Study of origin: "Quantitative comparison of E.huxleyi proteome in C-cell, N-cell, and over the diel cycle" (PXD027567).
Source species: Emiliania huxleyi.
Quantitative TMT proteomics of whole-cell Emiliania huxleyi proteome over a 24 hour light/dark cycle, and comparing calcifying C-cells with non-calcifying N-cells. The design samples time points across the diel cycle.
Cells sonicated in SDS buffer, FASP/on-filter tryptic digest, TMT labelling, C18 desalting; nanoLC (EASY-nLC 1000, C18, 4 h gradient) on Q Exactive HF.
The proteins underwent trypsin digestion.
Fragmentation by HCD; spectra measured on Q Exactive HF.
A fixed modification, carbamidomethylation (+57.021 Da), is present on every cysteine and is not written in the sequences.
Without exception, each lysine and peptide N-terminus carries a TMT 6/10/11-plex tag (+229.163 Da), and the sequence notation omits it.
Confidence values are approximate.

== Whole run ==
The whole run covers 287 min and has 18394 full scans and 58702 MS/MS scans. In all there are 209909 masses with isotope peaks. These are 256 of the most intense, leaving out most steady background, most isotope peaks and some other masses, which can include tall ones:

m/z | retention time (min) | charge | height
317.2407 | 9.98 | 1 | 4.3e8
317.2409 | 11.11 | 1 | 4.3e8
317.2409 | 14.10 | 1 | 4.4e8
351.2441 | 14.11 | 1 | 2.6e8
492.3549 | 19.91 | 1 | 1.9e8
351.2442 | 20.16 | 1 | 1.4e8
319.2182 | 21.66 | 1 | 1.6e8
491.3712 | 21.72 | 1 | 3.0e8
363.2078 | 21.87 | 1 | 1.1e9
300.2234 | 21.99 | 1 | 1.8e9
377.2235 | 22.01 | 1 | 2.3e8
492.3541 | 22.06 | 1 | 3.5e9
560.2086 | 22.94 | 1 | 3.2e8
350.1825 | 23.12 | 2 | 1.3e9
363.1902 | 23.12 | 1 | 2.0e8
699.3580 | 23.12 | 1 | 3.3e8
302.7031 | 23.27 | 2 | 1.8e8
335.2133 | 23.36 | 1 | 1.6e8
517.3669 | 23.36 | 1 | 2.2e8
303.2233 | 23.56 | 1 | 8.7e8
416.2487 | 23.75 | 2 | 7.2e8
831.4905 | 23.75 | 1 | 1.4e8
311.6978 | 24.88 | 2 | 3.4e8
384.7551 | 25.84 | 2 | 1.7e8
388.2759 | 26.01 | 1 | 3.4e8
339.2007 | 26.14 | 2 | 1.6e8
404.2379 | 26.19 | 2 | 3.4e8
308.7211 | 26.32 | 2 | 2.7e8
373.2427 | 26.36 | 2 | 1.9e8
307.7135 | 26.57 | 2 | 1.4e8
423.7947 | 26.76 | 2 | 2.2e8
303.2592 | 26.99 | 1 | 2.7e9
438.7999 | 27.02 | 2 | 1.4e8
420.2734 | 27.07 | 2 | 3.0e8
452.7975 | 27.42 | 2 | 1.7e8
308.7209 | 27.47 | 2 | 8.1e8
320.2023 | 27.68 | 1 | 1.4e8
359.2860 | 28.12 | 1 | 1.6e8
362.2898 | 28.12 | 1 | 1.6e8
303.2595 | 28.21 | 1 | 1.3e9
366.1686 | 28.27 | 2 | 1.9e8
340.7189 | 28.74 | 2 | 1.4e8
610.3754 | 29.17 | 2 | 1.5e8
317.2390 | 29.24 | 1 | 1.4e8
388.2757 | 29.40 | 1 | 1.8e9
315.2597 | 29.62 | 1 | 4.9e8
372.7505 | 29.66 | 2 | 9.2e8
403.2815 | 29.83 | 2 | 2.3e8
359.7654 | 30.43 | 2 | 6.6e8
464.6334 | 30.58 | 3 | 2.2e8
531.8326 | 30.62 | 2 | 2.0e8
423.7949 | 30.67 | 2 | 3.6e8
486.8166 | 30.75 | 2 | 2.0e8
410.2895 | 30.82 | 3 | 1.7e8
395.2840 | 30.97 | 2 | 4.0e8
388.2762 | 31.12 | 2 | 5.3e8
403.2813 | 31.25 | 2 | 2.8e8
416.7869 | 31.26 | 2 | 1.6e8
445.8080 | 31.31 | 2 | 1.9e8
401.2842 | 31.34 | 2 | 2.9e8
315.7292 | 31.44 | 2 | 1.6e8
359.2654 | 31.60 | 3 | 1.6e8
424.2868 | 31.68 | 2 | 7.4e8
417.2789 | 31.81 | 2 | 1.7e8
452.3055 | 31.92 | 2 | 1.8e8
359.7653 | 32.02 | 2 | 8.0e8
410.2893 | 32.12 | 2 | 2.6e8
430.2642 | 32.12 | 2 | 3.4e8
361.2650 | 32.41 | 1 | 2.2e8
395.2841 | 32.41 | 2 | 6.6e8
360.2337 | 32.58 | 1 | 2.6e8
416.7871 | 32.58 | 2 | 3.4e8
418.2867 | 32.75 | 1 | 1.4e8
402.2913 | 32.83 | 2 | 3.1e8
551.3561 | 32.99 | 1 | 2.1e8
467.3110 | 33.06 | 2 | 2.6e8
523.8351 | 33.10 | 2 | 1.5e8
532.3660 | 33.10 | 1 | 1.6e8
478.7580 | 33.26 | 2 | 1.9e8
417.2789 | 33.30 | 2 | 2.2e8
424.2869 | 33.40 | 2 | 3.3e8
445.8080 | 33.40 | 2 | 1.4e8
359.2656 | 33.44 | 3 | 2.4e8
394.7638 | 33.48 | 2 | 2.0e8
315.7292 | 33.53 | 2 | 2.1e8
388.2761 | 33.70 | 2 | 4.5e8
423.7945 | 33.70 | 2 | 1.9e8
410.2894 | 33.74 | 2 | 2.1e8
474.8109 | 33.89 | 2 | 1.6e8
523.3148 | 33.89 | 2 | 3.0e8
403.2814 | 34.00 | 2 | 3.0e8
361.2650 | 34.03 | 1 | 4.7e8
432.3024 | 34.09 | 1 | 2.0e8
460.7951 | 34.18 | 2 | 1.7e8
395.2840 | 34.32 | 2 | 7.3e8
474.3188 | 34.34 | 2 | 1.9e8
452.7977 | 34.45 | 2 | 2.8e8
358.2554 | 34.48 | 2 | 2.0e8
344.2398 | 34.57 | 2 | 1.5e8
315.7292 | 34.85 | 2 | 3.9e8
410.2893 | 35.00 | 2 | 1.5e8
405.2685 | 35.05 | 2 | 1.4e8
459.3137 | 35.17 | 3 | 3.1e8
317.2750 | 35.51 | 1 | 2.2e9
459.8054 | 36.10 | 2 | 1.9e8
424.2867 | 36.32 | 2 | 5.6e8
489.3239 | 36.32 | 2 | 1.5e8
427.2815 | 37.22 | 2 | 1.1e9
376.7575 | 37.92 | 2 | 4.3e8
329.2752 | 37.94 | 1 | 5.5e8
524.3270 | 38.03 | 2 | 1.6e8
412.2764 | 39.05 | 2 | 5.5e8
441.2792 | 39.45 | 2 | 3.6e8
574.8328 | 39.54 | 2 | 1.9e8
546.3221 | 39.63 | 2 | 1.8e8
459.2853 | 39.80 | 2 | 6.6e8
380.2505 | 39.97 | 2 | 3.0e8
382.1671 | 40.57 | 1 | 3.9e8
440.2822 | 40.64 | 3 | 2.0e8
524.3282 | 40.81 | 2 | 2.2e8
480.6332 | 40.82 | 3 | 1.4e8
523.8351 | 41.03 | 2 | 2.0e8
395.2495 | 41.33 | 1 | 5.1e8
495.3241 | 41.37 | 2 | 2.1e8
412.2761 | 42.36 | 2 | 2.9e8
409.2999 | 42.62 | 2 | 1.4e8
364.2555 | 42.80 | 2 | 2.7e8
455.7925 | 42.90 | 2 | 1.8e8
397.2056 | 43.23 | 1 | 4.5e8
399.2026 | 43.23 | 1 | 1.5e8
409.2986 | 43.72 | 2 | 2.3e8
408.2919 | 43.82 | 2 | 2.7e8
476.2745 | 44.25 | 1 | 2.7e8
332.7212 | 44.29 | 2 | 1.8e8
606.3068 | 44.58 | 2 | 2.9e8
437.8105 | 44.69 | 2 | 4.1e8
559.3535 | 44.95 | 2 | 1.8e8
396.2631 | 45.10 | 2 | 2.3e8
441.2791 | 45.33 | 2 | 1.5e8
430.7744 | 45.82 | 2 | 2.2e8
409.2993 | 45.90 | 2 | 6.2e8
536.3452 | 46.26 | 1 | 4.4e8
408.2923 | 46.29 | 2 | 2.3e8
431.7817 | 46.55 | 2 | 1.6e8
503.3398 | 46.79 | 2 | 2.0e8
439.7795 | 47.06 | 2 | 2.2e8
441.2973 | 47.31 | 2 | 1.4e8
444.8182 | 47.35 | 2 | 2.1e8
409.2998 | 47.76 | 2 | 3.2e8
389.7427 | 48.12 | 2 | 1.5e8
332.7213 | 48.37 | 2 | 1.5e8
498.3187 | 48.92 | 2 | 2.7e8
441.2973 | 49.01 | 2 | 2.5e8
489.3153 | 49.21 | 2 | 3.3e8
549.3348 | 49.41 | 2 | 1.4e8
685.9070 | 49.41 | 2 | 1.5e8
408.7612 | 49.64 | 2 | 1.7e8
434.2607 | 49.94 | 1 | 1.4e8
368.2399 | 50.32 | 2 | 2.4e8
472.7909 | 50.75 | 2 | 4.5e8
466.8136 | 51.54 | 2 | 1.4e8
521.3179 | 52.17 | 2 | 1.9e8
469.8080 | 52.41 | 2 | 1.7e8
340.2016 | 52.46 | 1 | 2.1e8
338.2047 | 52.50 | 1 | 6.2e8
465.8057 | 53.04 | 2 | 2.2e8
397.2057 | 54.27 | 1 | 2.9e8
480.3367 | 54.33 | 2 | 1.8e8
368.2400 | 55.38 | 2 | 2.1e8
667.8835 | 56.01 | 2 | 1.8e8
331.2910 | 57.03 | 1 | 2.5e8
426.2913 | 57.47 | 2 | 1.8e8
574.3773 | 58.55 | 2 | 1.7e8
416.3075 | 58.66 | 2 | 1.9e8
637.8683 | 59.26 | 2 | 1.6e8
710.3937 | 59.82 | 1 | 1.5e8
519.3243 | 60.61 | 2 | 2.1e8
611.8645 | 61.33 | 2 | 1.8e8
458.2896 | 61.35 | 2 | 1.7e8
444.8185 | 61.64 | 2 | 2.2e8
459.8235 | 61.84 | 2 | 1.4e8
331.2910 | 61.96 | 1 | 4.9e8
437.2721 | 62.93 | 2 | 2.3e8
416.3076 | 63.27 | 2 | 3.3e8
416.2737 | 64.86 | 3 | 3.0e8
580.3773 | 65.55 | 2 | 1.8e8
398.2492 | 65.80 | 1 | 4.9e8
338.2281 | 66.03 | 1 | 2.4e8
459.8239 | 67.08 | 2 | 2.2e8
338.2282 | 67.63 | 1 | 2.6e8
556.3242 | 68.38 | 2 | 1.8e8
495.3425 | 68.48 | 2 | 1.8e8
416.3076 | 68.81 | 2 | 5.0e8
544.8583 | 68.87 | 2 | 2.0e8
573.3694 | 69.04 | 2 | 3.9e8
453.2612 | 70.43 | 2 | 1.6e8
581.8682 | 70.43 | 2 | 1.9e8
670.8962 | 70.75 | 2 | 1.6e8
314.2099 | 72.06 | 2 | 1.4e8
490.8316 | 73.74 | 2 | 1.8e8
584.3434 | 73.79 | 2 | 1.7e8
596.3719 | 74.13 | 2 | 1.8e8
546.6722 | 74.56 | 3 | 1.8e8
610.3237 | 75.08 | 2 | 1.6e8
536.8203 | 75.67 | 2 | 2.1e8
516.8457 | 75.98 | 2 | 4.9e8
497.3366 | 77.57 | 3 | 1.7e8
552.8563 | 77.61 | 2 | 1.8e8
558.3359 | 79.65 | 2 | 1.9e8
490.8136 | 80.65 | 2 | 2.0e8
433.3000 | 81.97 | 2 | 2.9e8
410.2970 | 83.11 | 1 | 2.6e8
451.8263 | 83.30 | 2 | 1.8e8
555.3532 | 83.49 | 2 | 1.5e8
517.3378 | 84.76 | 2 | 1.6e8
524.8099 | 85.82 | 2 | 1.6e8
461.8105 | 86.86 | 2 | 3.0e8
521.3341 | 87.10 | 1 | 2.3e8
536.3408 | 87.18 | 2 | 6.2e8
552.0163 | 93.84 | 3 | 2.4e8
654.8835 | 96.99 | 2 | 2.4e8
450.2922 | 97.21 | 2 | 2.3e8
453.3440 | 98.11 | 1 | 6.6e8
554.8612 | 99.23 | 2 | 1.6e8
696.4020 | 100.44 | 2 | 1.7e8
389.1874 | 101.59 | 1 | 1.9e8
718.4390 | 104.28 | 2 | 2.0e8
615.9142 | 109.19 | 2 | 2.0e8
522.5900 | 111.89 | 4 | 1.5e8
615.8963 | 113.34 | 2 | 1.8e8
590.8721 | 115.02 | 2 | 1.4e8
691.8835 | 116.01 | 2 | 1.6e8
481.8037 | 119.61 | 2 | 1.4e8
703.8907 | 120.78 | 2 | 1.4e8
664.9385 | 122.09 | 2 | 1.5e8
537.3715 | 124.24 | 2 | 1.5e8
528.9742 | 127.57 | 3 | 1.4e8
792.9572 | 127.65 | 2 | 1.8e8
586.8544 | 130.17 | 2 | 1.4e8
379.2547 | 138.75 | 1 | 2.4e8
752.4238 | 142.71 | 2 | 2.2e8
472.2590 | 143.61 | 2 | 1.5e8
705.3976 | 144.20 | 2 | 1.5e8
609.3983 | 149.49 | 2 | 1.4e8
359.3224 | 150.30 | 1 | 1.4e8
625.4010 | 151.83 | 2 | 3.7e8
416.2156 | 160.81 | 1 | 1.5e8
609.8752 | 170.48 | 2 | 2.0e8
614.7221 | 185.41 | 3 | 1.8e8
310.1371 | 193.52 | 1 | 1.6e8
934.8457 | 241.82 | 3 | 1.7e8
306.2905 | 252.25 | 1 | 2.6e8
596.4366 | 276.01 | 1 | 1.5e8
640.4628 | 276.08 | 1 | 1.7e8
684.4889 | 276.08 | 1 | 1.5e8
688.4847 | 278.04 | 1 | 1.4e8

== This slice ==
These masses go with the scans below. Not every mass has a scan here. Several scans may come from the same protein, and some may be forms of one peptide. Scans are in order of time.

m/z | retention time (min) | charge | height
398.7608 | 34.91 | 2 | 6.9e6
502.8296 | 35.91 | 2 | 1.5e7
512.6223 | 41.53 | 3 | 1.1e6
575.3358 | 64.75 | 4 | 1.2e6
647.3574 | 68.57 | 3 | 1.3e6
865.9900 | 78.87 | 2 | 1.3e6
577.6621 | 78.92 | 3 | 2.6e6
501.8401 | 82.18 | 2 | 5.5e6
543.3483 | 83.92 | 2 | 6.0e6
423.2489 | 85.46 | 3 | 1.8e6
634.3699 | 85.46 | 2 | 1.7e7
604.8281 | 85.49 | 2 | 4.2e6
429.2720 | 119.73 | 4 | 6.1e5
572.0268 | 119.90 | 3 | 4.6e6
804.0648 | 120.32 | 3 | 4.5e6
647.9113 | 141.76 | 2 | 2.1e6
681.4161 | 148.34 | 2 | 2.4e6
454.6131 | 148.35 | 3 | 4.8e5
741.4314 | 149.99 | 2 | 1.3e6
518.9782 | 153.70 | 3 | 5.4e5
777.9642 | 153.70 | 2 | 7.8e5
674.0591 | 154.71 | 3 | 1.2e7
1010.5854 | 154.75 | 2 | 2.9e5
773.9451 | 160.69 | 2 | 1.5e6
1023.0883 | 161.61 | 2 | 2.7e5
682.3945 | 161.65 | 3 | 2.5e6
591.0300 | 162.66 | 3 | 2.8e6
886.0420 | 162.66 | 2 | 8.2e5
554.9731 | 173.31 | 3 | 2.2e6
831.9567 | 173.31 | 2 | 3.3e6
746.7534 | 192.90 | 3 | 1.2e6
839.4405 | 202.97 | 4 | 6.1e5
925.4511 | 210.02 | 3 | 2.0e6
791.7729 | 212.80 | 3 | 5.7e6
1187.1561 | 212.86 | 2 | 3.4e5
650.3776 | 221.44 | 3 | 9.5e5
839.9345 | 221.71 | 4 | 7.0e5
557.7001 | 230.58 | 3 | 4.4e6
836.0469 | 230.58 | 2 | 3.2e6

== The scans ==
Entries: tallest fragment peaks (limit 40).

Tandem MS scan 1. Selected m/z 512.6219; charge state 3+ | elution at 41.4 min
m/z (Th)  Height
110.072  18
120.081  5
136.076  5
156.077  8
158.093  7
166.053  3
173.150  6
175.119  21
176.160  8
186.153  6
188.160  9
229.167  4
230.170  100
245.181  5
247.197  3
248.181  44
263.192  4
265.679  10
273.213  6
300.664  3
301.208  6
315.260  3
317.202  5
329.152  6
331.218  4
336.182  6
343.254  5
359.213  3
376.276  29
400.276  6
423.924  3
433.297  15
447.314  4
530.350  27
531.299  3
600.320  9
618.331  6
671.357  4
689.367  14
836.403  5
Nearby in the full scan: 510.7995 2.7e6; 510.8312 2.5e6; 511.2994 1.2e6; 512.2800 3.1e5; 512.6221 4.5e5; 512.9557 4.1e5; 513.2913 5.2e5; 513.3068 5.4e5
Assigned peaks: intact tag = 230.170 | y3^2 = 265.679 | a1 = 331.218 | b1 = 359.213 | y1 = 376.276 | y2 = 433.297 | y3 = 530.350 | b3 = 531.299 | b4-H2O = 600.320 | b4 = 618.331 | b5-H2O = 671.357 | b5 = 689.367 | b6 = 836.403
Possible peptides:
#1 ETASAM(+15.99)VAPGK, confident

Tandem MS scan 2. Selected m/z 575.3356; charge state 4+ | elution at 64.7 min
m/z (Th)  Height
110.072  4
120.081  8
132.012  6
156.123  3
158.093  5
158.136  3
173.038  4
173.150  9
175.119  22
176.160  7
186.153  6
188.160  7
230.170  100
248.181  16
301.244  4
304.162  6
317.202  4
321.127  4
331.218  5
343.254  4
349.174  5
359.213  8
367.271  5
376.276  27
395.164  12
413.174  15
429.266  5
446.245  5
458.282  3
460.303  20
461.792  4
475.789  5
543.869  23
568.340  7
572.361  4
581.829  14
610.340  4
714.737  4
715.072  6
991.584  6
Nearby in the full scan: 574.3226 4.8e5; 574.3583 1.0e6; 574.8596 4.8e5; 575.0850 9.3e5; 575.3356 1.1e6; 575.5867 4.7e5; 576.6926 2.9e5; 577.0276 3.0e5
Assigned peaks: imm(F) = 120.081 | intact tag = 230.170 | a1 = 331.218 | b1 = 359.213 | y2^2 = 367.271 | y1 = 376.276 | b2 = 446.245 | y4^2 = 460.303 | b4^2 = 475.789 | y6^2 = 568.340 | b6^2 = 581.829
Possible peptides:
#1 ESFKPDTDGEKK selected as M+1, confident

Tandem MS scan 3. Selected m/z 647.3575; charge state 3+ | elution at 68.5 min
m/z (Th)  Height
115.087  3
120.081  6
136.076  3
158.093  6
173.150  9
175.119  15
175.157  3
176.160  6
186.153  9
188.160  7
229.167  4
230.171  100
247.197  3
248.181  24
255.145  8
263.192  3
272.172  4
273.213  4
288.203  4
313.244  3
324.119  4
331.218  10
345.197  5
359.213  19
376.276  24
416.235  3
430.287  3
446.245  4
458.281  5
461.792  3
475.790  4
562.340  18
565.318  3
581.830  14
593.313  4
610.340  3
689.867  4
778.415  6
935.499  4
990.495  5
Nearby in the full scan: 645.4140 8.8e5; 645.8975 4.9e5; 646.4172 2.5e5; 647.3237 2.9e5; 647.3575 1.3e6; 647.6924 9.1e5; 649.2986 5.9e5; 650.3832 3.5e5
Assigned peaks: imm(F) = 120.081 | intact tag = 230.171 | a1 = 331.218 | b1 = 359.213 | y1 = 376.276 | b2 = 446.245 | b4^2 = 475.790 | y3 = 562.340 | a3 = 565.318 | b6^2 = 581.830 | b3 = 593.313 | b8^2 = 689.867 | y5 = 778.415 | y7 = 990.495
Possible peptides:
#1 ESFKPDTDGEK, confident

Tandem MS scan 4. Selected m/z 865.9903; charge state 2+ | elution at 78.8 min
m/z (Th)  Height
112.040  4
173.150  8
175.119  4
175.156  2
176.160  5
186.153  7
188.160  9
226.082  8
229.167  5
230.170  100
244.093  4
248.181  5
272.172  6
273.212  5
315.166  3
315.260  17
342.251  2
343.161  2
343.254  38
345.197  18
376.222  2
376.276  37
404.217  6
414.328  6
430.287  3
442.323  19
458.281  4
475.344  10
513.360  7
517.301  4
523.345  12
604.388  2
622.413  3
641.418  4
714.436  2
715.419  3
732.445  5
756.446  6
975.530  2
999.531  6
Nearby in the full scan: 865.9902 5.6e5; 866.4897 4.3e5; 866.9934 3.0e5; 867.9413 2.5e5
Assigned peaks: intact tag = 230.170 | int. QD = 244.093 | a1 = 315.260 | b1 = 343.254 | y1 = 376.276 | a2 = 414.328 | b2 = 442.323 | y2 = 475.344 | b3 = 513.360 | y3 = 604.388 | b4 = 641.418 | y4-H2O = 714.436 | y4-NH3 = 715.419 | y4 = 732.445 | b5 = 756.446 | y6 = 975.530 | b7 = 999.531
Possible peptides:
#1 LVAQDQDQEVK, confident

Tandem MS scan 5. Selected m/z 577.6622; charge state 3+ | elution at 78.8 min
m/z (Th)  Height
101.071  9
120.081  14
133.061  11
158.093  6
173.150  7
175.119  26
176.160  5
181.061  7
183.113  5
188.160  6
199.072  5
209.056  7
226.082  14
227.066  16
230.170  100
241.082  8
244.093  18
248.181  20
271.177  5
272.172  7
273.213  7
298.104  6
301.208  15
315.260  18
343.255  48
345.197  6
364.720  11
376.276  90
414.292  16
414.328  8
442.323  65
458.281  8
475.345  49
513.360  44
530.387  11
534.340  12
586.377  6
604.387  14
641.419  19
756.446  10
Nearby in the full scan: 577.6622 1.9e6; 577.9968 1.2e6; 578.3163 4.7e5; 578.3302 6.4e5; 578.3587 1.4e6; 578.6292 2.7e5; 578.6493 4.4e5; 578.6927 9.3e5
The same neutral mass as scan 4, in a different charge state and at about the same time. Shared peaks include scan 4's b1, b2, b3, b4, b5, y1, y2 and y3.
Assigned peaks: imm(Q) = 101.071 | intact tag = 230.170 | int. QD = 244.093 | a1 = 315.260 | b1 = 343.255 | y1 = 376.276 | a2 = 414.328 | b2 = 442.323 | y2 = 475.345 | b3 = 513.360 | y3-H2O = 586.377 | y3 = 604.387 | b4 = 641.419 | b5 = 756.446
Possible peptides:
#1 LVAQDQDQEVK, confident

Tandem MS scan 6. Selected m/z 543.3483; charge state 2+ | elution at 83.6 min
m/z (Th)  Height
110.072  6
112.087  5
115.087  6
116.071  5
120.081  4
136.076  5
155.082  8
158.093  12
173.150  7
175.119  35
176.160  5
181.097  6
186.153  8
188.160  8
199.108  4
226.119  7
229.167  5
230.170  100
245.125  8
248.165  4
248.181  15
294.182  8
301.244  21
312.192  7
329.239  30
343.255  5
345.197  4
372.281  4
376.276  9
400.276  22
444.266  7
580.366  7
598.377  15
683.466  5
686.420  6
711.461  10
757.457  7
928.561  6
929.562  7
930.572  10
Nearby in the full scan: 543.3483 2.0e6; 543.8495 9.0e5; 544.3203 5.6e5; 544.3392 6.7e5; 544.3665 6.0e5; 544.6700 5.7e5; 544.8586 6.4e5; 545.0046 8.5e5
Assigned peaks: imm(R-NH3) = 112.087 | y1-NH3 = 158.093 | y1 = 175.119 | intact tag = 230.170 | y2-NH3 = 245.125 | int. PTL-H2O = 294.182 | a1 = 301.244 | int. PTL = 312.192 | b1 = 329.239 | a2 = 372.281 | b2 = 400.276 | b4-H2O = 580.366 | b4 = 598.377 | a5 = 683.466 | y6 = 686.420 | b5 = 711.461 | y7 = 757.457
Possible peptides:
#1 VAPTLISR, confident

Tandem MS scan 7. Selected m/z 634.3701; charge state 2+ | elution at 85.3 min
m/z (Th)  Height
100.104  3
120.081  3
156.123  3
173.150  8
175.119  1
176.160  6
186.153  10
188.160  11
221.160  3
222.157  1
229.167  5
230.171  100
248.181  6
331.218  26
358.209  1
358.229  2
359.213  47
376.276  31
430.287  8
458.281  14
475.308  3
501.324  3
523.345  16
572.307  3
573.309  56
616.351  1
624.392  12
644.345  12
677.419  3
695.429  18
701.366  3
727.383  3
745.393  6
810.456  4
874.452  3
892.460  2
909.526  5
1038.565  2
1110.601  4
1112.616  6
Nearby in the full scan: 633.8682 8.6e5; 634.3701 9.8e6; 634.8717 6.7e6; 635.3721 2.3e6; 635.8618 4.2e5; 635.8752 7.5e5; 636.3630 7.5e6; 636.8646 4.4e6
Assigned peaks: imm(F) = 120.081 | intact tag = 230.171 | a1 = 331.218 | b1 = 359.213 | y1 = 376.276 | a2 = 430.287 | b2 = 458.281 | y2 = 523.345 | b3 = 573.309 | a4 = 616.351 | y3 = 624.392 | b4 = 644.345 | y4-H2O = 677.419 | y4 = 695.429 | b5-H2O = 727.383 | b5 = 745.393 | y5 = 810.456 | b6-H2O = 874.452 | b6 = 892.460 | y6 = 909.526
Possible peptides:
#1 EVDATFK, confident

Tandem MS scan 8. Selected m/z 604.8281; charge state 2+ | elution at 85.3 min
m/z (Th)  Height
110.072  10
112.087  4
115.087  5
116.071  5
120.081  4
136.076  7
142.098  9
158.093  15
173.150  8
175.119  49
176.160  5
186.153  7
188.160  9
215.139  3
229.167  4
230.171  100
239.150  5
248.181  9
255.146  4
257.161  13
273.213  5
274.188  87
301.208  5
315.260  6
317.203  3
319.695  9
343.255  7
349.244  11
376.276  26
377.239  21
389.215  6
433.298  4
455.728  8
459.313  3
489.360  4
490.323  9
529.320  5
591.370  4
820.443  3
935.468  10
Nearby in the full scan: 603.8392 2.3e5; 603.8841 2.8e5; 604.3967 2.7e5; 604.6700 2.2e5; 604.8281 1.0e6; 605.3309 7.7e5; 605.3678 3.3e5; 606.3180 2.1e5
Assigned peaks: imm(R-NH3) = 112.087 | imm(F) = 120.081 | y1-NH3 = 158.093 | y1 = 175.119 | int. LT = 215.139 | intact tag = 230.171 | y2-NH3 = 257.161 | y2 = 274.188 | a1 = 349.244 | b1 = 377.239 | y3 = 389.215 | b2 = 490.323 | b3 = 591.370 | b5 = 820.443 | b6 = 935.468
Possible peptides:
#1 FLTNDDVR, confident

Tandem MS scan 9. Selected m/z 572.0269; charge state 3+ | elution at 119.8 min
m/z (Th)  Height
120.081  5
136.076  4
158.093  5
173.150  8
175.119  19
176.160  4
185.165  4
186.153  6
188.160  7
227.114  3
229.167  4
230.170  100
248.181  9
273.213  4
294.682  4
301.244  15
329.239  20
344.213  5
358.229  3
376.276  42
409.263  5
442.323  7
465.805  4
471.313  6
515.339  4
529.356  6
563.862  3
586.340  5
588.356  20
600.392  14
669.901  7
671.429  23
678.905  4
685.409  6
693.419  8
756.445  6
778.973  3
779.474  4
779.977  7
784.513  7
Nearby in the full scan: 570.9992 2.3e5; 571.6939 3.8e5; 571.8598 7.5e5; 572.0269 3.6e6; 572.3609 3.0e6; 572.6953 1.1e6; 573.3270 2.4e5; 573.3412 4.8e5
Assigned peaks: intact tag = 230.170 | y3^2 = 294.682 | a1 = 301.244 | b1 = 329.239 | y1 = 376.276 | b2 = 442.323 | b3 = 529.356 | b9^2 = 563.862 | y3 = 588.356 | b4 = 600.392 | b11^2 = 669.901 | b5 = 671.429 | y11^2 = 693.419 | b6 = 784.513
Possible peptides:
#1 VLSAALVSRPDK, confident

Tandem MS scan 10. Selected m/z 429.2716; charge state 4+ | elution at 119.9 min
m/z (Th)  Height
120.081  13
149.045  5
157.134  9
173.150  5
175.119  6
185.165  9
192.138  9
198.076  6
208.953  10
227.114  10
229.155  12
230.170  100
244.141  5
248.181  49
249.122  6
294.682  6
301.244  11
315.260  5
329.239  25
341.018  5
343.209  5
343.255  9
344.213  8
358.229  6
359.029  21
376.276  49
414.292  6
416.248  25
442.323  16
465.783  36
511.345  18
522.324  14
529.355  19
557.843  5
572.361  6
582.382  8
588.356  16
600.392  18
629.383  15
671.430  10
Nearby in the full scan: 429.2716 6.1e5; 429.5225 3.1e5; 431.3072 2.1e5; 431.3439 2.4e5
Same neutral mass as scan 9, in a different charge state and at about the same time. The peaks in common include that scan's b1, b2, b3, b4, b5, y1, y3 and y3^2.
Assigned peaks: intact tag = 230.170 | int. SR = 244.141 | y3^2 = 294.682 | a1 = 301.244 | b1 = 329.239 | int. VSR = 343.209 | y1 = 376.276 | y5^2 = 416.248 | b2 = 442.323 | y6^2 = 465.783 | b3-H2O = 511.345 | y7^2 = 522.324 | b3 = 529.355 | y8^2 = 557.843 | b4-H2O = 582.382 | y3 = 588.356 | b4 = 600.392 | b5 = 671.430
Possible peptides:
#1 VLSAALVSRPDK, confident

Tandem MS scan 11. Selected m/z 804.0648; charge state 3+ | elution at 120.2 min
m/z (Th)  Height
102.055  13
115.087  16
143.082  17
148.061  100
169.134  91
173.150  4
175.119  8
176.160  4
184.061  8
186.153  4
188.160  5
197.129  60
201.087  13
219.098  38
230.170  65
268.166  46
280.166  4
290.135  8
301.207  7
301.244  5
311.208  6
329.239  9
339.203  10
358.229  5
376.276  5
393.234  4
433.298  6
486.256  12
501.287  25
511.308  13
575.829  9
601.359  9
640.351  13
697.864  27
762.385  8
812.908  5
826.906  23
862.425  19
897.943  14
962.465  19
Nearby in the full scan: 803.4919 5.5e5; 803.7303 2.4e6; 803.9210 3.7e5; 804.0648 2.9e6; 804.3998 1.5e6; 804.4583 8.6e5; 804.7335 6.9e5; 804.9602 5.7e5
Assigned peaks: imm(E) = 102.055 | int. AA-CO = 115.087 | int. AA = 143.082 | y1 = 148.061 | int. PV-CO = 169.134 | int. PV = 197.129 | y2-H2O = 201.087 | y2 = 219.098 | intact tag = 230.170 | int. PVA = 268.166 | y3 = 290.135 | a1 = 301.244 | b1 = 329.239 | int. PVAA = 339.203 | y5 = 486.256 | b3 = 501.287 | b5^2 = 511.308 | b6^2 = 575.829 | b7^2 = 640.351 | b8^2 = 697.864 | b9^2 = 762.385 | b10^2 = 826.906 | b11^2 = 862.425 | b12^2 = 897.943 | b13^2 = 962.465
Possible peptides:
#1 VGDYKEEDEEAAEPVAAE selected as M+1, confident

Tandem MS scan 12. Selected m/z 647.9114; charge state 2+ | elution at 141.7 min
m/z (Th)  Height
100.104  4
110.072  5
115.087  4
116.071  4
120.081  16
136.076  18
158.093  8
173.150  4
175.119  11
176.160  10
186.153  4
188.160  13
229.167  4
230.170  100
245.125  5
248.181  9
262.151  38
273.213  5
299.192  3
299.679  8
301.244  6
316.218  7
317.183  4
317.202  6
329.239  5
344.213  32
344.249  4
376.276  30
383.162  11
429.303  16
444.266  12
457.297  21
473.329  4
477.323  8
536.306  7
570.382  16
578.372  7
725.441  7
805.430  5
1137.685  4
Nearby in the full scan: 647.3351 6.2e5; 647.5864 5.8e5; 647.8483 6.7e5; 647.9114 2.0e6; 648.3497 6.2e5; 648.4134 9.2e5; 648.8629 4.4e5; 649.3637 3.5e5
Assigned peaks: imm(F) = 120.081 | intact tag = 230.170 | a1 = 316.218 | b1 = 344.213 | y1 = 376.276 | a2 = 429.303 | b2 = 457.297 | y2 = 477.323 | b3 = 570.382 | y3 = 578.372 | y4 = 725.441
Possible peptides:
#1 NLLFTTK, probable

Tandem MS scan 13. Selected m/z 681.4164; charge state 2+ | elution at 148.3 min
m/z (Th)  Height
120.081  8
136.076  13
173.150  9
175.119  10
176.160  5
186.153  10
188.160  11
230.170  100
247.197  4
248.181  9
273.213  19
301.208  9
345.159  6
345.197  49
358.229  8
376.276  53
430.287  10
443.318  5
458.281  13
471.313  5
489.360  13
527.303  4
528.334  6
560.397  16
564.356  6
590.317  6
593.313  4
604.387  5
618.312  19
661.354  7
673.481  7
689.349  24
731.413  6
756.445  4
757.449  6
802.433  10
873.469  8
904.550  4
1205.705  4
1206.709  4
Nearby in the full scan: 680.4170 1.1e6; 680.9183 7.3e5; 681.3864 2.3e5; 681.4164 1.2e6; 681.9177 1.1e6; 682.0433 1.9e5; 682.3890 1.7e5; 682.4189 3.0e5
Assigned peaks: intact tag = 230.170 | int. ICA = 345.159 | b1 = 345.197 | y1 = 376.276 | a2 = 430.287 | b2 = 458.281 | y2 = 489.360 | y3 = 560.397 | a3 = 590.317 | b3 = 618.312 | a4 = 661.354 | y4 = 673.481 | b4 = 689.349 | b5 = 802.433 | b6 = 873.469 | y6 = 904.550
Possible peptides:
#1 DICAIALK, confident

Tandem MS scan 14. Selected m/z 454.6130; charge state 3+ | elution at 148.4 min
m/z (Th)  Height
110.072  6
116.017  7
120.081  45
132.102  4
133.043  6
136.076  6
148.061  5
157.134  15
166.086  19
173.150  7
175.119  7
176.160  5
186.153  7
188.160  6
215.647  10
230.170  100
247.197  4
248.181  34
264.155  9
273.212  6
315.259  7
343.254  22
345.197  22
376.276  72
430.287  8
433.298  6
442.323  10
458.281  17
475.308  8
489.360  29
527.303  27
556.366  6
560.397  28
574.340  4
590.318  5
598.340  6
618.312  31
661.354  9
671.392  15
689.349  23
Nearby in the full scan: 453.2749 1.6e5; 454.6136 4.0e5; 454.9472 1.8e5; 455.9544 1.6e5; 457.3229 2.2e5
Same neutral mass as scan 13, at another charge and at about the same time. The peaks in common include scan 13's b1, b2, b3, b4, y1, y2 and y3.
Assigned peaks: imm(C(cam)) = 133.043 | intact tag = 230.170 | b1 = 345.197 | y1 = 376.276 | a2 = 430.287 | b2 = 458.281 | y2 = 489.360 | y3 = 560.397 | a3 = 590.318 | b3 = 618.312 | a4 = 661.354 | b4 = 689.349
Possible peptides:
#1 DICAIALK, confident

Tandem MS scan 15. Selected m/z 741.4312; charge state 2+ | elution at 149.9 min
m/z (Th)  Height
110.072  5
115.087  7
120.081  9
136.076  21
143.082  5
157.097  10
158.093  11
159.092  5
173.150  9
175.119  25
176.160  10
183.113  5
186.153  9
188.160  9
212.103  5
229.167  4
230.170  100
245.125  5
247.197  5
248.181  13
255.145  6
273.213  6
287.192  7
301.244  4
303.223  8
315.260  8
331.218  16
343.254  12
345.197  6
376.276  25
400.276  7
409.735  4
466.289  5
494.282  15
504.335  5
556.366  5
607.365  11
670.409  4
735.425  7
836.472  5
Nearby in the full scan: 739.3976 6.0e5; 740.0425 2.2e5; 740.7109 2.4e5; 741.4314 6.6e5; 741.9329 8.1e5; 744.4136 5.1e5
Assigned peaks: imm(Y) = 136.076 | y1-NH3 = 158.093 | y1 = 175.119 | intact tag = 230.170 | y2-NH3 = 245.125 | a1 = 303.223 | b1 = 331.218 | a2 = 466.289 | b2 = 494.282 | b3 = 607.365 | b4 = 735.425 | b5 = 836.472
Possible peptides:
#1 TYIQTLSAISR, confident

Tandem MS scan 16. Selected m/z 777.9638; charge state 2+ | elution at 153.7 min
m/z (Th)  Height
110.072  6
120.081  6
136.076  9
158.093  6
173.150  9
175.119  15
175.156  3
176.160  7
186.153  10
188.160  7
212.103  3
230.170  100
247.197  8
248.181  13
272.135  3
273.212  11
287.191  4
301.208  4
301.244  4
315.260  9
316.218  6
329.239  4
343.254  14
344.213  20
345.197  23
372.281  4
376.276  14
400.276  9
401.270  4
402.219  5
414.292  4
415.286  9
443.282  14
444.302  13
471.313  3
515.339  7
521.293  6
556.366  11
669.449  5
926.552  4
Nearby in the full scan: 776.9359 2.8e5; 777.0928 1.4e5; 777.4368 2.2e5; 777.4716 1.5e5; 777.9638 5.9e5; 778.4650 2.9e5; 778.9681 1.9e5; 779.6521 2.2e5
Assigned peaks: y1-NH3 = 158.093 | y1 = 175.119 | intact tag = 230.170 | y2-NH3 = 272.135 | a1 = 316.218 | b1 = 344.213 | a2 = 415.286 | b2 = 443.282 | b3 = 556.366 | b4 = 669.449 | b6 = 926.552
Possible peptides:
#1 NVLLEQVGIANR, confident

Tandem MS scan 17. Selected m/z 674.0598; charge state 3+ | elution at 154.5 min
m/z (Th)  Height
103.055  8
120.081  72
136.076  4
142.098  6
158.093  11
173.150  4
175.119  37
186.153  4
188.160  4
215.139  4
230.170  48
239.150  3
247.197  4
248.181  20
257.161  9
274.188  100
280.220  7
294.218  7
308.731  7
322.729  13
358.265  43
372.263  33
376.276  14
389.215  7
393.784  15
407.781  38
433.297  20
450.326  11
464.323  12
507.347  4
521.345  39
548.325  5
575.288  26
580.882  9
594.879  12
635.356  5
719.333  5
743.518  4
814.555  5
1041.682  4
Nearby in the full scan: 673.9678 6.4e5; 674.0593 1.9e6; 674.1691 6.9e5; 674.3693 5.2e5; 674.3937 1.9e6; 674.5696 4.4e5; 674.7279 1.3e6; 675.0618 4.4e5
Relative to scan 8, the neutral mass is about 811.52 Da heavier. The peaks in common include that scan's y1, y2 and y3.
Assigned peaks: imm(F) = 120.081 | y1-NH3 = 158.093 | y1 = 175.119 | int. LT = 215.139 | intact tag = 230.170 | y2-NH3 = 257.161 | y2 = 274.188 | b1^2 = 294.218 | b2^2 = 322.729 | b3^2 = 372.263 | y3 = 389.215 | b4^2 = 407.781 | b5^2 = 464.323 | b6^2 = 521.345 | b7^2 = 594.879 | y6 = 719.333 | b3 = 743.518 | b4 = 814.555 | b6 = 1041.682
Possible peptides:
#1 KGVAINFLTNDDVR, confident

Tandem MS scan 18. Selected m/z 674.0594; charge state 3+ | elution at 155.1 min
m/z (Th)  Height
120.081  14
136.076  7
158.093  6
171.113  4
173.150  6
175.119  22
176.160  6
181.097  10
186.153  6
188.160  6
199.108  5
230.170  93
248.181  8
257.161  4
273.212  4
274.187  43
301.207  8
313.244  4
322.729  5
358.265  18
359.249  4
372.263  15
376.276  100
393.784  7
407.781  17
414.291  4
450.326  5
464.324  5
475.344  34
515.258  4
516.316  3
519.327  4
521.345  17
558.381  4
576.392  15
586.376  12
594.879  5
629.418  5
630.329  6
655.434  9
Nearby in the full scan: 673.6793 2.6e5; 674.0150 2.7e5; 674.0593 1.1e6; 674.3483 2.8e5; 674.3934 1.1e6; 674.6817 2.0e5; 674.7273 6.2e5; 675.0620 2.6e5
The same precursor as scan 17. Shared peaks include scan 17's b2^2, b3^2, b4^2, b5^2, b6^2, b7^2, y1 and y2.
Assigned peaks: imm(F) = 120.081 | y1-NH3 = 158.093 | y1 = 175.119 | intact tag = 230.170 | y2-NH3 = 257.161 | y2 = 274.187 | b2^2 = 322.729 | b3^2 = 372.263 | b4^2 = 407.781 | b5^2 = 464.324 | b6^2 = 521.345 | b7^2 = 594.879 | y11-H2O^2 = 630.329
Possible peptides:
#1 KGVAINFLTNDDVR, confident

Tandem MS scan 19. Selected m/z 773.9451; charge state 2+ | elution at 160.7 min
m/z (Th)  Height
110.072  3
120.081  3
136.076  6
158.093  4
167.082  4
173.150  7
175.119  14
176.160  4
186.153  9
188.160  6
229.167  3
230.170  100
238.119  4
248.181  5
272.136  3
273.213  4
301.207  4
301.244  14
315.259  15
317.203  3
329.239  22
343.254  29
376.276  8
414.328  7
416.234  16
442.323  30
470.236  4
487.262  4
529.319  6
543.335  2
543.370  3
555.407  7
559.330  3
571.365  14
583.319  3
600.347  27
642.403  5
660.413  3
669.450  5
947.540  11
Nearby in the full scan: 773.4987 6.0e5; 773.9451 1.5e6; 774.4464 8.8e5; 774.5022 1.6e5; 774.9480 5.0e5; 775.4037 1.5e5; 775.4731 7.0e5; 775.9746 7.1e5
Assigned peaks: imm(Y) = 136.076 | y1-NH3 = 158.093 | y1 = 175.119 | intact tag = 230.170 | y2-NH3 = 272.136 | a1 = 315.259 | b1 = 343.254 | a2 = 414.328 | b2 = 442.323 | y4-NH3 = 470.236 | y4 = 487.262 | b3 = 555.407 | y5-NH3 = 583.319 | y5 = 600.347 | b4 = 669.450 | b6 = 947.540
Possible peptides:
#1 LVINYDLPTNR, confident

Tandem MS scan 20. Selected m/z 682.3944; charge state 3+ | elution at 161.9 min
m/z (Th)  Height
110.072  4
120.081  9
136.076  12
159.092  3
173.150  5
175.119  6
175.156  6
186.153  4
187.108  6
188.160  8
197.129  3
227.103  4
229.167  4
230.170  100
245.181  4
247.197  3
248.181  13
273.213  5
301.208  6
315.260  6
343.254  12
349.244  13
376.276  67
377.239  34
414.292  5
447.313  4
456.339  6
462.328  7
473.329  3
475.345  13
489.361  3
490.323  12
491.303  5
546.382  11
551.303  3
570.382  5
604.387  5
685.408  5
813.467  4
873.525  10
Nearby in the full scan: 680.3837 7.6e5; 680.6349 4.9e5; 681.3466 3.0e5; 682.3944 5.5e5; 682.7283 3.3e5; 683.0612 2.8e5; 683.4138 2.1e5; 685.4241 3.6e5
Assigned peaks: intact tag = 230.170 | a1 = 315.260 | b1 = 343.254 | y1 = 376.276 | b2 = 456.339 | y2 = 475.345 | y3 = 546.382 | b3 = 570.382 | b4 = 685.408 | b5 = 813.467
Possible peptides:
#1 LLNDQSSDVQGLAVK, confident

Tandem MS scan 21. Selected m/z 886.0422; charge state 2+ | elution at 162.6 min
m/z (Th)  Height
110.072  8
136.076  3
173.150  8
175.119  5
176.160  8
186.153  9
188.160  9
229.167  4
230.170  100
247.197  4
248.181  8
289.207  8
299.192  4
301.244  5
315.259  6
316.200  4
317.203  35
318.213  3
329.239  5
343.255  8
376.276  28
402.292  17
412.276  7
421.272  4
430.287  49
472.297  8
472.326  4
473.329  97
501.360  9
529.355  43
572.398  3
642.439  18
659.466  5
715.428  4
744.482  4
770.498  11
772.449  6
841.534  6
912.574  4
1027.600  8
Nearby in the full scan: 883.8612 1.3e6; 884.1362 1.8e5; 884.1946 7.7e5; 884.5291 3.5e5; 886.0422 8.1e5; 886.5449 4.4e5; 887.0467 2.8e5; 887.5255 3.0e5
Assigned peaks: intact tag = 230.170 | a1 = 289.207 | b1 = 317.203 | y1 = 376.276 | a2 = 402.292 | b2-H2O = 412.276 | b2 = 430.287 | y2 = 473.329 | a3 = 501.360 | b3 = 529.355 | y3 = 572.398 | b4 = 642.439 | y5 = 744.482 | b5 = 770.498 | b6 = 841.534 | b7 = 912.574 | b8 = 1027.600
Possible peptides:
#1 SLVLQAADATVPK, confident

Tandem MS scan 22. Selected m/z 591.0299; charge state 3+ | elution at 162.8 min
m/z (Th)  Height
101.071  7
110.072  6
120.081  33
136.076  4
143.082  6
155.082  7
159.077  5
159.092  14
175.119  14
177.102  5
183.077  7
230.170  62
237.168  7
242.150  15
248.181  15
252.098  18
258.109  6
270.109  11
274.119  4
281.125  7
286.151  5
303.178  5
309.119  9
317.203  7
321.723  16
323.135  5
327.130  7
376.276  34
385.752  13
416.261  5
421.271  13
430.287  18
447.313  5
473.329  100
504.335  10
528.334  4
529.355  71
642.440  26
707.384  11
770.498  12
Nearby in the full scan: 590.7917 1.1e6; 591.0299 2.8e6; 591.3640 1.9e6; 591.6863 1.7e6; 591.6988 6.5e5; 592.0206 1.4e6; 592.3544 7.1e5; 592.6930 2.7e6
Same neutral mass as scan 21, in a different charge state and at about the same time. Recurring here: that scan's b1, b2, b3, b4, b5, y1 and y2.
Assigned peaks: imm(Q) = 101.071 | int. AA = 143.082 | intact tag = 230.170 | y2^2 = 237.168 | int. LQ = 242.150 | int. AAD = 258.109 | b1 = 317.203 | y1 = 376.276 | b2 = 430.287 | y2 = 473.329 | b3 = 529.355 | b4 = 642.440 | b5 = 770.498
Possible peptides:
#1 SLVLQAADATVPK, confident

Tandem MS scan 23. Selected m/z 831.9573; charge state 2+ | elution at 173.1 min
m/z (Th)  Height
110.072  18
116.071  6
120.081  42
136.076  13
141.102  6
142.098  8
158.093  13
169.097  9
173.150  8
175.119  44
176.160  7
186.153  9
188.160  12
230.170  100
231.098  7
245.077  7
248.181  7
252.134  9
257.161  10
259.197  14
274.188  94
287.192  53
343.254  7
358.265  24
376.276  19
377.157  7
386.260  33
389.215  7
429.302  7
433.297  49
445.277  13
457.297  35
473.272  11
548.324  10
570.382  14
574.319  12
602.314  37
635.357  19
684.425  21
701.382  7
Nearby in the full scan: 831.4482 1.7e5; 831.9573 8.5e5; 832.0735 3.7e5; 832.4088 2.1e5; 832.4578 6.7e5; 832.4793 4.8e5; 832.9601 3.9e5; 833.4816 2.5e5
Relative to scan 17, this peptide measures about 357.26 Da lighter. The peaks in common include that scan's y1, y2 and y3. Moved by the same mass: that scan's b3 to 386.260 (b2 here), b4 to 457.297 (b3 here), b6 to 684.425 (b5 here).
Assigned peaks: imm(F) = 120.081 | y1-NH3 = 158.093 | y1 = 175.119 | intact tag = 230.170 | y2-NH3 = 257.161 | a1 = 259.197 | y2 = 274.188 | b1 = 287.192 | a2 = 358.265 | b2 = 386.260 | y3 = 389.215 | a3 = 429.302 | b3 = 457.297 | b4 = 570.382 | b5 = 684.425
Possible peptides:
#1 GVAINFLTNDDVR, confident

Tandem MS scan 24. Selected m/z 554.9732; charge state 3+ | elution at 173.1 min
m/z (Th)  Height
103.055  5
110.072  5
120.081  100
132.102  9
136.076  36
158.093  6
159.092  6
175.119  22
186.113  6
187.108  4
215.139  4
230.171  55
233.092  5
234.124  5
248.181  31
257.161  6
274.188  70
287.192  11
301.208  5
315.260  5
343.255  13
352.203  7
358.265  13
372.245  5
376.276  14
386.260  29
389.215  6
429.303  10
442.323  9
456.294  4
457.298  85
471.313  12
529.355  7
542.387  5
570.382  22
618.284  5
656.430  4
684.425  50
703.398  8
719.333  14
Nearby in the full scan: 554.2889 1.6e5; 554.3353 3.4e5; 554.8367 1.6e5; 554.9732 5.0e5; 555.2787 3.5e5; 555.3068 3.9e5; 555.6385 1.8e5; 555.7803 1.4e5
Same neutral mass as scan 23, at another charge and at about the same time. The peaks in common include scan 23's b1, b2, b3, b4, b5, y1, y2 and y3.
Assigned peaks: imm(F) = 120.081 | y1-NH3 = 158.093 | y1 = 175.119 | int. LT = 215.139 | intact tag = 230.171 | y2-NH3 = 257.161 | y2 = 274.188 | b1 = 287.192 | a2 = 358.265 | b2 = 386.260 | y3 = 389.215 | a3 = 429.303 | b3 = 457.298 | a4 = 542.387 | b4 = 570.382 | y5 = 618.284 | a5 = 656.430 | b5 = 684.425 | y6 = 719.333
Possible peptides:
#1 GVAINFLTNDDVR, confident

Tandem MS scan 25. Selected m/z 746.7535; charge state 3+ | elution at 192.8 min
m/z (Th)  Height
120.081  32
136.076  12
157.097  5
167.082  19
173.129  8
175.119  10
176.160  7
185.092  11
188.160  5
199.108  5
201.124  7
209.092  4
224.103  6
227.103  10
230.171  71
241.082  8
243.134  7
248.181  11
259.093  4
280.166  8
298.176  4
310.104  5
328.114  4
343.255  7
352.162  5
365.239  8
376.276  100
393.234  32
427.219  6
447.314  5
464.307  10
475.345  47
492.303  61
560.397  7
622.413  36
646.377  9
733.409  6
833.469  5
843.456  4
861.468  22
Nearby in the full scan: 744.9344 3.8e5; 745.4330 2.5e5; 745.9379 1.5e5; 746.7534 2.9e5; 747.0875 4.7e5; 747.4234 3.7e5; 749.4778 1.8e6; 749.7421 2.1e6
Assigned peaks: imm(F) = 120.081 | imm(Y) = 136.076 | int. PS-CO = 157.097 | int. PS-H2O = 167.082 | int. SI-CO = 173.129 | int. PS = 185.092 | int. SI = 201.124 | intact tag = 230.171 | int. EE-H2O = 241.082 | int. IE = 243.134 | int. EE = 259.093 | int. PSI-H2O = 280.166 | int. PSI = 298.176 | a1 = 365.239 | y1 = 376.276 | b1 = 393.234 | int. PSIE = 427.219 | a2 = 464.307 | y2 = 475.345 | b2 = 492.303 | y3 = 622.413 | b4 = 646.377 | b5 = 733.409 | a6 = 833.469 | b6-H2O = 843.456 | b6 = 861.468
Possible peptides:
#1 YVPGSQPSIEESLFVK, confident

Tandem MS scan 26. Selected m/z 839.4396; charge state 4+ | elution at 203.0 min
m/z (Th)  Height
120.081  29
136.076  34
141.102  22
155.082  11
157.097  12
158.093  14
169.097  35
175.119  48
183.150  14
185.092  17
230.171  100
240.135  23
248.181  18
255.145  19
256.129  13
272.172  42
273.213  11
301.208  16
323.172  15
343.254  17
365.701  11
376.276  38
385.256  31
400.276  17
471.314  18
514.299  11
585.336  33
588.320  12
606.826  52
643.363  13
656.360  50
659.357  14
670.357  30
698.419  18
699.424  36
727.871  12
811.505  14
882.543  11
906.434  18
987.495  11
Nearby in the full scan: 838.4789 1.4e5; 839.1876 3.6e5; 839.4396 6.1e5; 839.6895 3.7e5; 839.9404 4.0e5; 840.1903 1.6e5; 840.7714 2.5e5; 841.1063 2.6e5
Assigned peaks: y1-NH3 = 158.093 | y1 = 175.119 | intact tag = 230.171 | int. PAA = 240.135 | y2-NH3 = 255.145 | int. SPA = 256.129 | y2 = 272.172 | a1 = 273.213 | b1 = 301.208 | y3 = 385.256 | y4 = 514.299 | y5 = 585.336 | b4 = 588.320 | b5 = 659.357 | y6 = 698.419 | y7 = 811.505 | y8 = 882.543 | b9 = 987.495
Possible peptides:
#1 AASEAAAADAM(+15.99)VVDGEGGGAVSPAATALLAELPR, probable

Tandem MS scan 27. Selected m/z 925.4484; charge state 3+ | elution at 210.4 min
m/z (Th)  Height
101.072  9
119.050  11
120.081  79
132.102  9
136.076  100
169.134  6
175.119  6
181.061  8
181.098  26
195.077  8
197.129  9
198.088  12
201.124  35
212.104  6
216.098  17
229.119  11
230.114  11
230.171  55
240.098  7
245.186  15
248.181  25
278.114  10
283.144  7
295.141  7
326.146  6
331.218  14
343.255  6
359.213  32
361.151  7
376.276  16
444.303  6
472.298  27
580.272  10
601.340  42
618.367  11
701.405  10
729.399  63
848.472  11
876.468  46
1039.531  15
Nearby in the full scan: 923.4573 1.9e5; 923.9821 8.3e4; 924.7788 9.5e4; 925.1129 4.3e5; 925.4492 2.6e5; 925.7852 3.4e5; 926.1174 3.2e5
Assigned peaks: imm(Q) = 101.072 | imm(F) = 120.081 | y1 = 132.102 | imm(Y) = 136.076 | int. NT-H2O = 198.088 | int. ID-CO = 201.124 | int. TQ-H2O = 212.104 | int. NT = 216.098 | int. ID = 229.119 | int. TQ = 230.114 | intact tag = 230.171 | y2 = 245.186 | int. YN = 278.114 | a1 = 331.218 | b1 = 359.213 | a2 = 444.303 | b2 = 472.298 | b3 = 601.340 | a4 = 701.405 | b4 = 729.399 | a5 = 848.472 | b5 = 876.468 | b6 = 1039.531
Possible peptides:
#1 EIEQFYNTQIDEM(+15.99)PM(+15.99)NVADLI, likely

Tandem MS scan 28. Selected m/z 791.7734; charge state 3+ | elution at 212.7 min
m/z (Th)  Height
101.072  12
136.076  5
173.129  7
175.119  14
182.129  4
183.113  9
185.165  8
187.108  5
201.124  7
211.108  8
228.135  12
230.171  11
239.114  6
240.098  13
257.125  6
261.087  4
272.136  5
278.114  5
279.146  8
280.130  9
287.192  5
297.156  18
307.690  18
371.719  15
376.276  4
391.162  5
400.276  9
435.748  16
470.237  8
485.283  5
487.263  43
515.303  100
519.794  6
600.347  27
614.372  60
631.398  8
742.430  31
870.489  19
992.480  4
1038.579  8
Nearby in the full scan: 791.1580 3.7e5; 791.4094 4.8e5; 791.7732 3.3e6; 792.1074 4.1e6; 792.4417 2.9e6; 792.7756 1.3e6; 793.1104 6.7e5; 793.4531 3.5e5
Relative to scan 19, the neutral mass is about 826.42 Da heavier. The peaks in common include scan 19's y1, y4 and y5.
Assigned peaks: imm(Q) = 101.072 | imm(Y) = 136.076 | int. SL-CO = 173.129 | y1 = 175.119 | int. SL-H2O = 183.113 | int. VS = 187.108 | int. SL = 201.124 | int. VQ = 228.135 | intact tag = 230.171 | int. QQ = 257.125 | y2-NH3 = 272.136 | int. NY = 278.114 | b1 = 287.192 | b2 = 400.276 | y4-NH3 = 470.237 | y4 = 487.263 | b3 = 515.303 | y5 = 600.347 | b4 = 614.372 | b5 = 742.430 | b6 = 870.489 | y8 = 992.480 | b8-H2O = 1038.579
Possible peptides:
#1 GIDVQQVSLVINYDLPTNR, confident

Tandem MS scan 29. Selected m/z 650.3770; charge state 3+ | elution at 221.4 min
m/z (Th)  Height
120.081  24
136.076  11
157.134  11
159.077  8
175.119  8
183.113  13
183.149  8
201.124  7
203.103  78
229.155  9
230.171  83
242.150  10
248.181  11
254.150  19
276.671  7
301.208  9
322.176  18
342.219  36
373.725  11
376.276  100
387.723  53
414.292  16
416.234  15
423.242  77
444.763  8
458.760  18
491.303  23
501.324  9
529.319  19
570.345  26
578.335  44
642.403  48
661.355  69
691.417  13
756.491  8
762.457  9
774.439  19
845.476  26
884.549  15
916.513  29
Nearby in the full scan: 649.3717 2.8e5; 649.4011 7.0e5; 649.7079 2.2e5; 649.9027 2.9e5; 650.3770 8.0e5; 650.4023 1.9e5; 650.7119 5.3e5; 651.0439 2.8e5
Assigned peaks: intact tag = 230.171 | b1 = 301.208 | y1 = 376.276 | b2 = 414.292 | y2 = 491.303 | b3 = 501.324 | y3 = 578.335 | b4 = 661.355 | y4 = 691.417 | y5 = 762.457 | b5 = 774.439 | b6 = 845.476 | b7 = 916.513
Possible peptides:
#1 AISCIAALSAALSDK, confident

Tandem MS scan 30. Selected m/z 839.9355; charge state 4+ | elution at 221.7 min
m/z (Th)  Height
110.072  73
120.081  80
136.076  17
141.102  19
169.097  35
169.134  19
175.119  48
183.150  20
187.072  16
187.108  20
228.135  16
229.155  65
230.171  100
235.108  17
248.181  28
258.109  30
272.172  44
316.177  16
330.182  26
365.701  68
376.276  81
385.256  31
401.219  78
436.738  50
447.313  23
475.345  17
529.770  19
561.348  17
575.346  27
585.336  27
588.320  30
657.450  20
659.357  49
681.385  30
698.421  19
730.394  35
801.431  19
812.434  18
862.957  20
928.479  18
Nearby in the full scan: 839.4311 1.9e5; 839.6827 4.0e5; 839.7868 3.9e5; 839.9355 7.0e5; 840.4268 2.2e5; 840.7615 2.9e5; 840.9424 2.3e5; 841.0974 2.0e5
Assigned peaks: y1 = 175.119 | int. GAV = 228.135 | intact tag = 230.171 | int. AAD = 258.109 | y2 = 272.172 | y3 = 385.256 | y5 = 585.336 | b4 = 588.320 | b5 = 659.357 | y6 = 698.421 | b6 = 730.394 | b7 = 801.431
Possible peptides:
#1 AASEAAAADAM(+15.99)VVDGEGGGAVSPAATALLAELPR selected as M+2, probable

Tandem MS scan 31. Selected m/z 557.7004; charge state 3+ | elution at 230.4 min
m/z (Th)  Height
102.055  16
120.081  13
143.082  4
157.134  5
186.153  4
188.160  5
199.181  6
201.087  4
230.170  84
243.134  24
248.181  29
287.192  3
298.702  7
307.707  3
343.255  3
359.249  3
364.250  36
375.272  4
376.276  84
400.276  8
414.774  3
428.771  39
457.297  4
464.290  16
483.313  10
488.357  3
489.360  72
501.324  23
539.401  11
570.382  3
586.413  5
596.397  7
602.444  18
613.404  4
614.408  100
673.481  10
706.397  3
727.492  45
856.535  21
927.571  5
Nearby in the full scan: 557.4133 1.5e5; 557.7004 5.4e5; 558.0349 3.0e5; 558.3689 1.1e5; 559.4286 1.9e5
Assigned peaks: imm(E) = 102.055 | int. AA = 143.082 | int. EA = 201.087 | intact tag = 230.170 | int. LE = 243.134 | b1 = 287.192 | y1-NH3 = 359.249 | y5-NH3^2 = 364.250 | y1 = 376.276 | b2 = 400.276 | y7-NH3^2 = 464.290 | b3-H2O = 483.313 | y2 = 489.360 | b3 = 501.324 | a4 = 586.413 | b4-H2O = 596.397 | y3 = 602.444 | b4 = 614.408 | y4 = 673.481 | b5 = 727.492 | b6 = 856.535 | b7 = 927.571
Possible peptides:
#1 GLTLLEAAALIK, confident

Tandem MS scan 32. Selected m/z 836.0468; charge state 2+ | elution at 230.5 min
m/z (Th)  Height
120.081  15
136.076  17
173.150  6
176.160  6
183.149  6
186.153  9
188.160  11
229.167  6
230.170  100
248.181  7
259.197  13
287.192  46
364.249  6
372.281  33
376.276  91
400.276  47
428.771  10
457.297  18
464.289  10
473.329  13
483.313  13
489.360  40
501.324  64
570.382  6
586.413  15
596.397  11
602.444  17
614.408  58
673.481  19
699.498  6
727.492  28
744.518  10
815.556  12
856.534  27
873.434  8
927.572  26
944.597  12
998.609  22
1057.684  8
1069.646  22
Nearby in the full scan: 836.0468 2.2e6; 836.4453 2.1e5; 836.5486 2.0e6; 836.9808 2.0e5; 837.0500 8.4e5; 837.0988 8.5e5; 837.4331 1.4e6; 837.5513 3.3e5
Same neutral mass as scan 31, at another charge and at about the same time. Shared peaks include that scan's b4, b5, b6, b7, y1, y2, y3 and y4.
Assigned peaks: intact tag = 230.170 | a1 = 259.197 | b1 = 287.192 | a2 = 372.281 | y1 = 376.276 | b2 = 400.276 | y7-NH3^2 = 464.289 | a3 = 473.329 | b3-H2O = 483.313 | y2 = 489.360 | b3 = 501.324 | a4 = 586.413 | b4-H2O = 596.397 | y3 = 602.444 | b4 = 614.408 | y4 = 673.481 | a5 = 699.498 | b5 = 727.492 | y5 = 744.518 | y6 = 815.556 | b6 = 856.534 | b7 = 927.572 | y7 = 944.597 | b8 = 998.609 | y8 = 1057.684 | b9 = 1069.646
Possible peptides:
#1 GLTLLEAAALIK, confident

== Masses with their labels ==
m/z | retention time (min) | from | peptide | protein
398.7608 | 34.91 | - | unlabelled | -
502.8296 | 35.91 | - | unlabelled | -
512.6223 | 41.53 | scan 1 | ETASAM(+15.99)VAPGK | Fructose-bisphosphate aldolase (J3S3U2)
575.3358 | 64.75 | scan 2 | ESFKPDTDGEKK selected as M+1 | TOG domain-containing protein (A0A7S3TAD5)
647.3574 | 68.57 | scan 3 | ESFKPDTDGEK | TOG domain-containing protein (A0A7S3TAD5)
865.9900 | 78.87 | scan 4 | LVAQDQDQEVK | TOG domain-containing protein (A0A7S3TAD5)
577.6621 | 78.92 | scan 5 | LVAQDQDQEVK | TOG domain-containing protein (A0A7S3TAD5)
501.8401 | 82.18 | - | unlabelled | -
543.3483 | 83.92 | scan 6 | VAPTLISR | TOG domain-containing protein (A0A7S3TAD5)
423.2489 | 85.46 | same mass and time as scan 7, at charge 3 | EVDATFK | Ribosomal protein L7/L12 oligomerisation domain-containing protein (R1G458)
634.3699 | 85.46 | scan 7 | EVDATFK | Ribosomal protein L7/L12 oligomerisation domain-containing protein (R1G458)
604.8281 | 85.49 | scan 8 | FLTNDDVR | RNA helicase (R1C896)
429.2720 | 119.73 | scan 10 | VLSAALVSRPDK | TOG domain-containing protein (A0A7S3TAD5)
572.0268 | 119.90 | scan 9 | VLSAALVSRPDK | TOG domain-containing protein (A0A7S3TAD5)
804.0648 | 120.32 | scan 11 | VGDYKEEDEEAAEPVAAE selected as M+1 | Ribosomal protein L7/L12 oligomerisation domain-containing protein (R1G458)
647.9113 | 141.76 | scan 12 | NLLFTTK | Fructose-bisphosphate aldolase (J3S3U2)
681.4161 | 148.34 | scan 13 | DICAIALK | TOG domain-containing protein (A0A7S3TAD5)
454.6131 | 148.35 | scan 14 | DICAIALK | TOG domain-containing protein (A0A7S3TAD5)
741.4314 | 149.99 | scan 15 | TYIQTLSAISR | TOG domain-containing protein (A0A7S3TAD5)
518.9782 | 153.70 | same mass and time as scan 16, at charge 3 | NVLLEQVGIANR | TOG domain-containing protein (A0A7S3TAD5)
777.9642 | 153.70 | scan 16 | NVLLEQVGIANR | TOG domain-containing protein (A0A7S3TAD5)
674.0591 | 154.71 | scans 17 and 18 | KGVAINFLTNDDVR | RNA helicase (R1C896)
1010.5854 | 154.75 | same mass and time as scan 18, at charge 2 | KGVAINFLTNDDVR | RNA helicase (R1C896)
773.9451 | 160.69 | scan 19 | LVINYDLPTNR | RNA helicase (R1C896)
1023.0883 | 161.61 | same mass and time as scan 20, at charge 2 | LLNDQSSDVQGLAVK | TOG domain-containing protein (A0A7S3TAD5)
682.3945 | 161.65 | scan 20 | LLNDQSSDVQGLAVK | TOG domain-containing protein (A0A7S3TAD5)
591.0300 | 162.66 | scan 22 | SLVLQAADATVPK | TOG domain-containing protein (A0A7S3TAD5)
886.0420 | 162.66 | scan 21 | SLVLQAADATVPK | TOG domain-containing protein (A0A7S3TAD5)
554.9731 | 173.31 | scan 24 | GVAINFLTNDDVR | RNA helicase (R1C896)
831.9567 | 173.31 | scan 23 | GVAINFLTNDDVR | RNA helicase (R1C896)
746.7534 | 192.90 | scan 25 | YVPGSQPSIEESLFVK | Fructose-bisphosphate aldolase (J3S3U2)
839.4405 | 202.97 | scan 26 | AASEAAAADAM(+15.99)VVDGEGGGAVSPAATALLAELPR | TOG domain-containing protein (A0A7S3TAD5)
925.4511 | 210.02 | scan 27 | EIEQFYNTQIDEM(+15.99)PM(+15.99)NVADLI (uncertain) | RNA helicase (R1C896), if the peptide is right
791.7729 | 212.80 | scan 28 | GIDVQQVSLVINYDLPTNR | RNA helicase (R1C896)
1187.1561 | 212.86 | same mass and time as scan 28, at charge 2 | GIDVQQVSLVINYDLPTNR | RNA helicase (R1C896)
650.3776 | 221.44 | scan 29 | AISCIAALSAALSDK | TOG domain-containing protein (A0A7S3TAD5)
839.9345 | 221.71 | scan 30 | AASEAAAADAM(+15.99)VVDGEGGGAVSPAATALLAELPR selected as M+2 | TOG domain-containing protein (A0A7S3TAD5)
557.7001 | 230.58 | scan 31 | GLTLLEAAALIK | Ribosomal protein L7/L12 oligomerisation domain-containing protein (R1G458)
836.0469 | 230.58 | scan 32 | GLTLLEAAALIK | Ribosomal protein L7/L12 oligomerisation domain-containing protein (R1G458)

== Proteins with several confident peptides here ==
- Scans 1, 12 and 25: 3 peptides of Fructose-bisphosphate aldolase (J3S3U2). These scans cover residues 46-56, 89-95 and 373-388 of its 392 residues.
- Scans 2, 3, 4, 5, 6, 9, 10, 13, 14, 15, 16, 20, 21, 22, 26, 29 and 30: 12 peptides of TOG domain-containing protein (EHUX00137_LOCUS34306, A0A7S3TAD5). These scans cover residues 50-61, 69-83, 117-124, 203-217, 242-252, 371-382, 390-397, 414-459, 601-611 and 751-763 of its 1263 residues.
- Scans 7, 11, 31 and 32: 3 peptides of Ribosomal protein L7/L12 oligomerisation domain-containing protein (EMIHUDRAFT_251065, R1G458). These scans cover residues 72-108 of its 108 residues.
- Scans 8, 17, 18, 19, 23, 24 and 28: 5 peptides of RNA helicase (EMIHUDRAFT_413872, R1C896). These scans cover residues 326-344 and 360-373 of its 397 residues. Scan 27 may belong here too.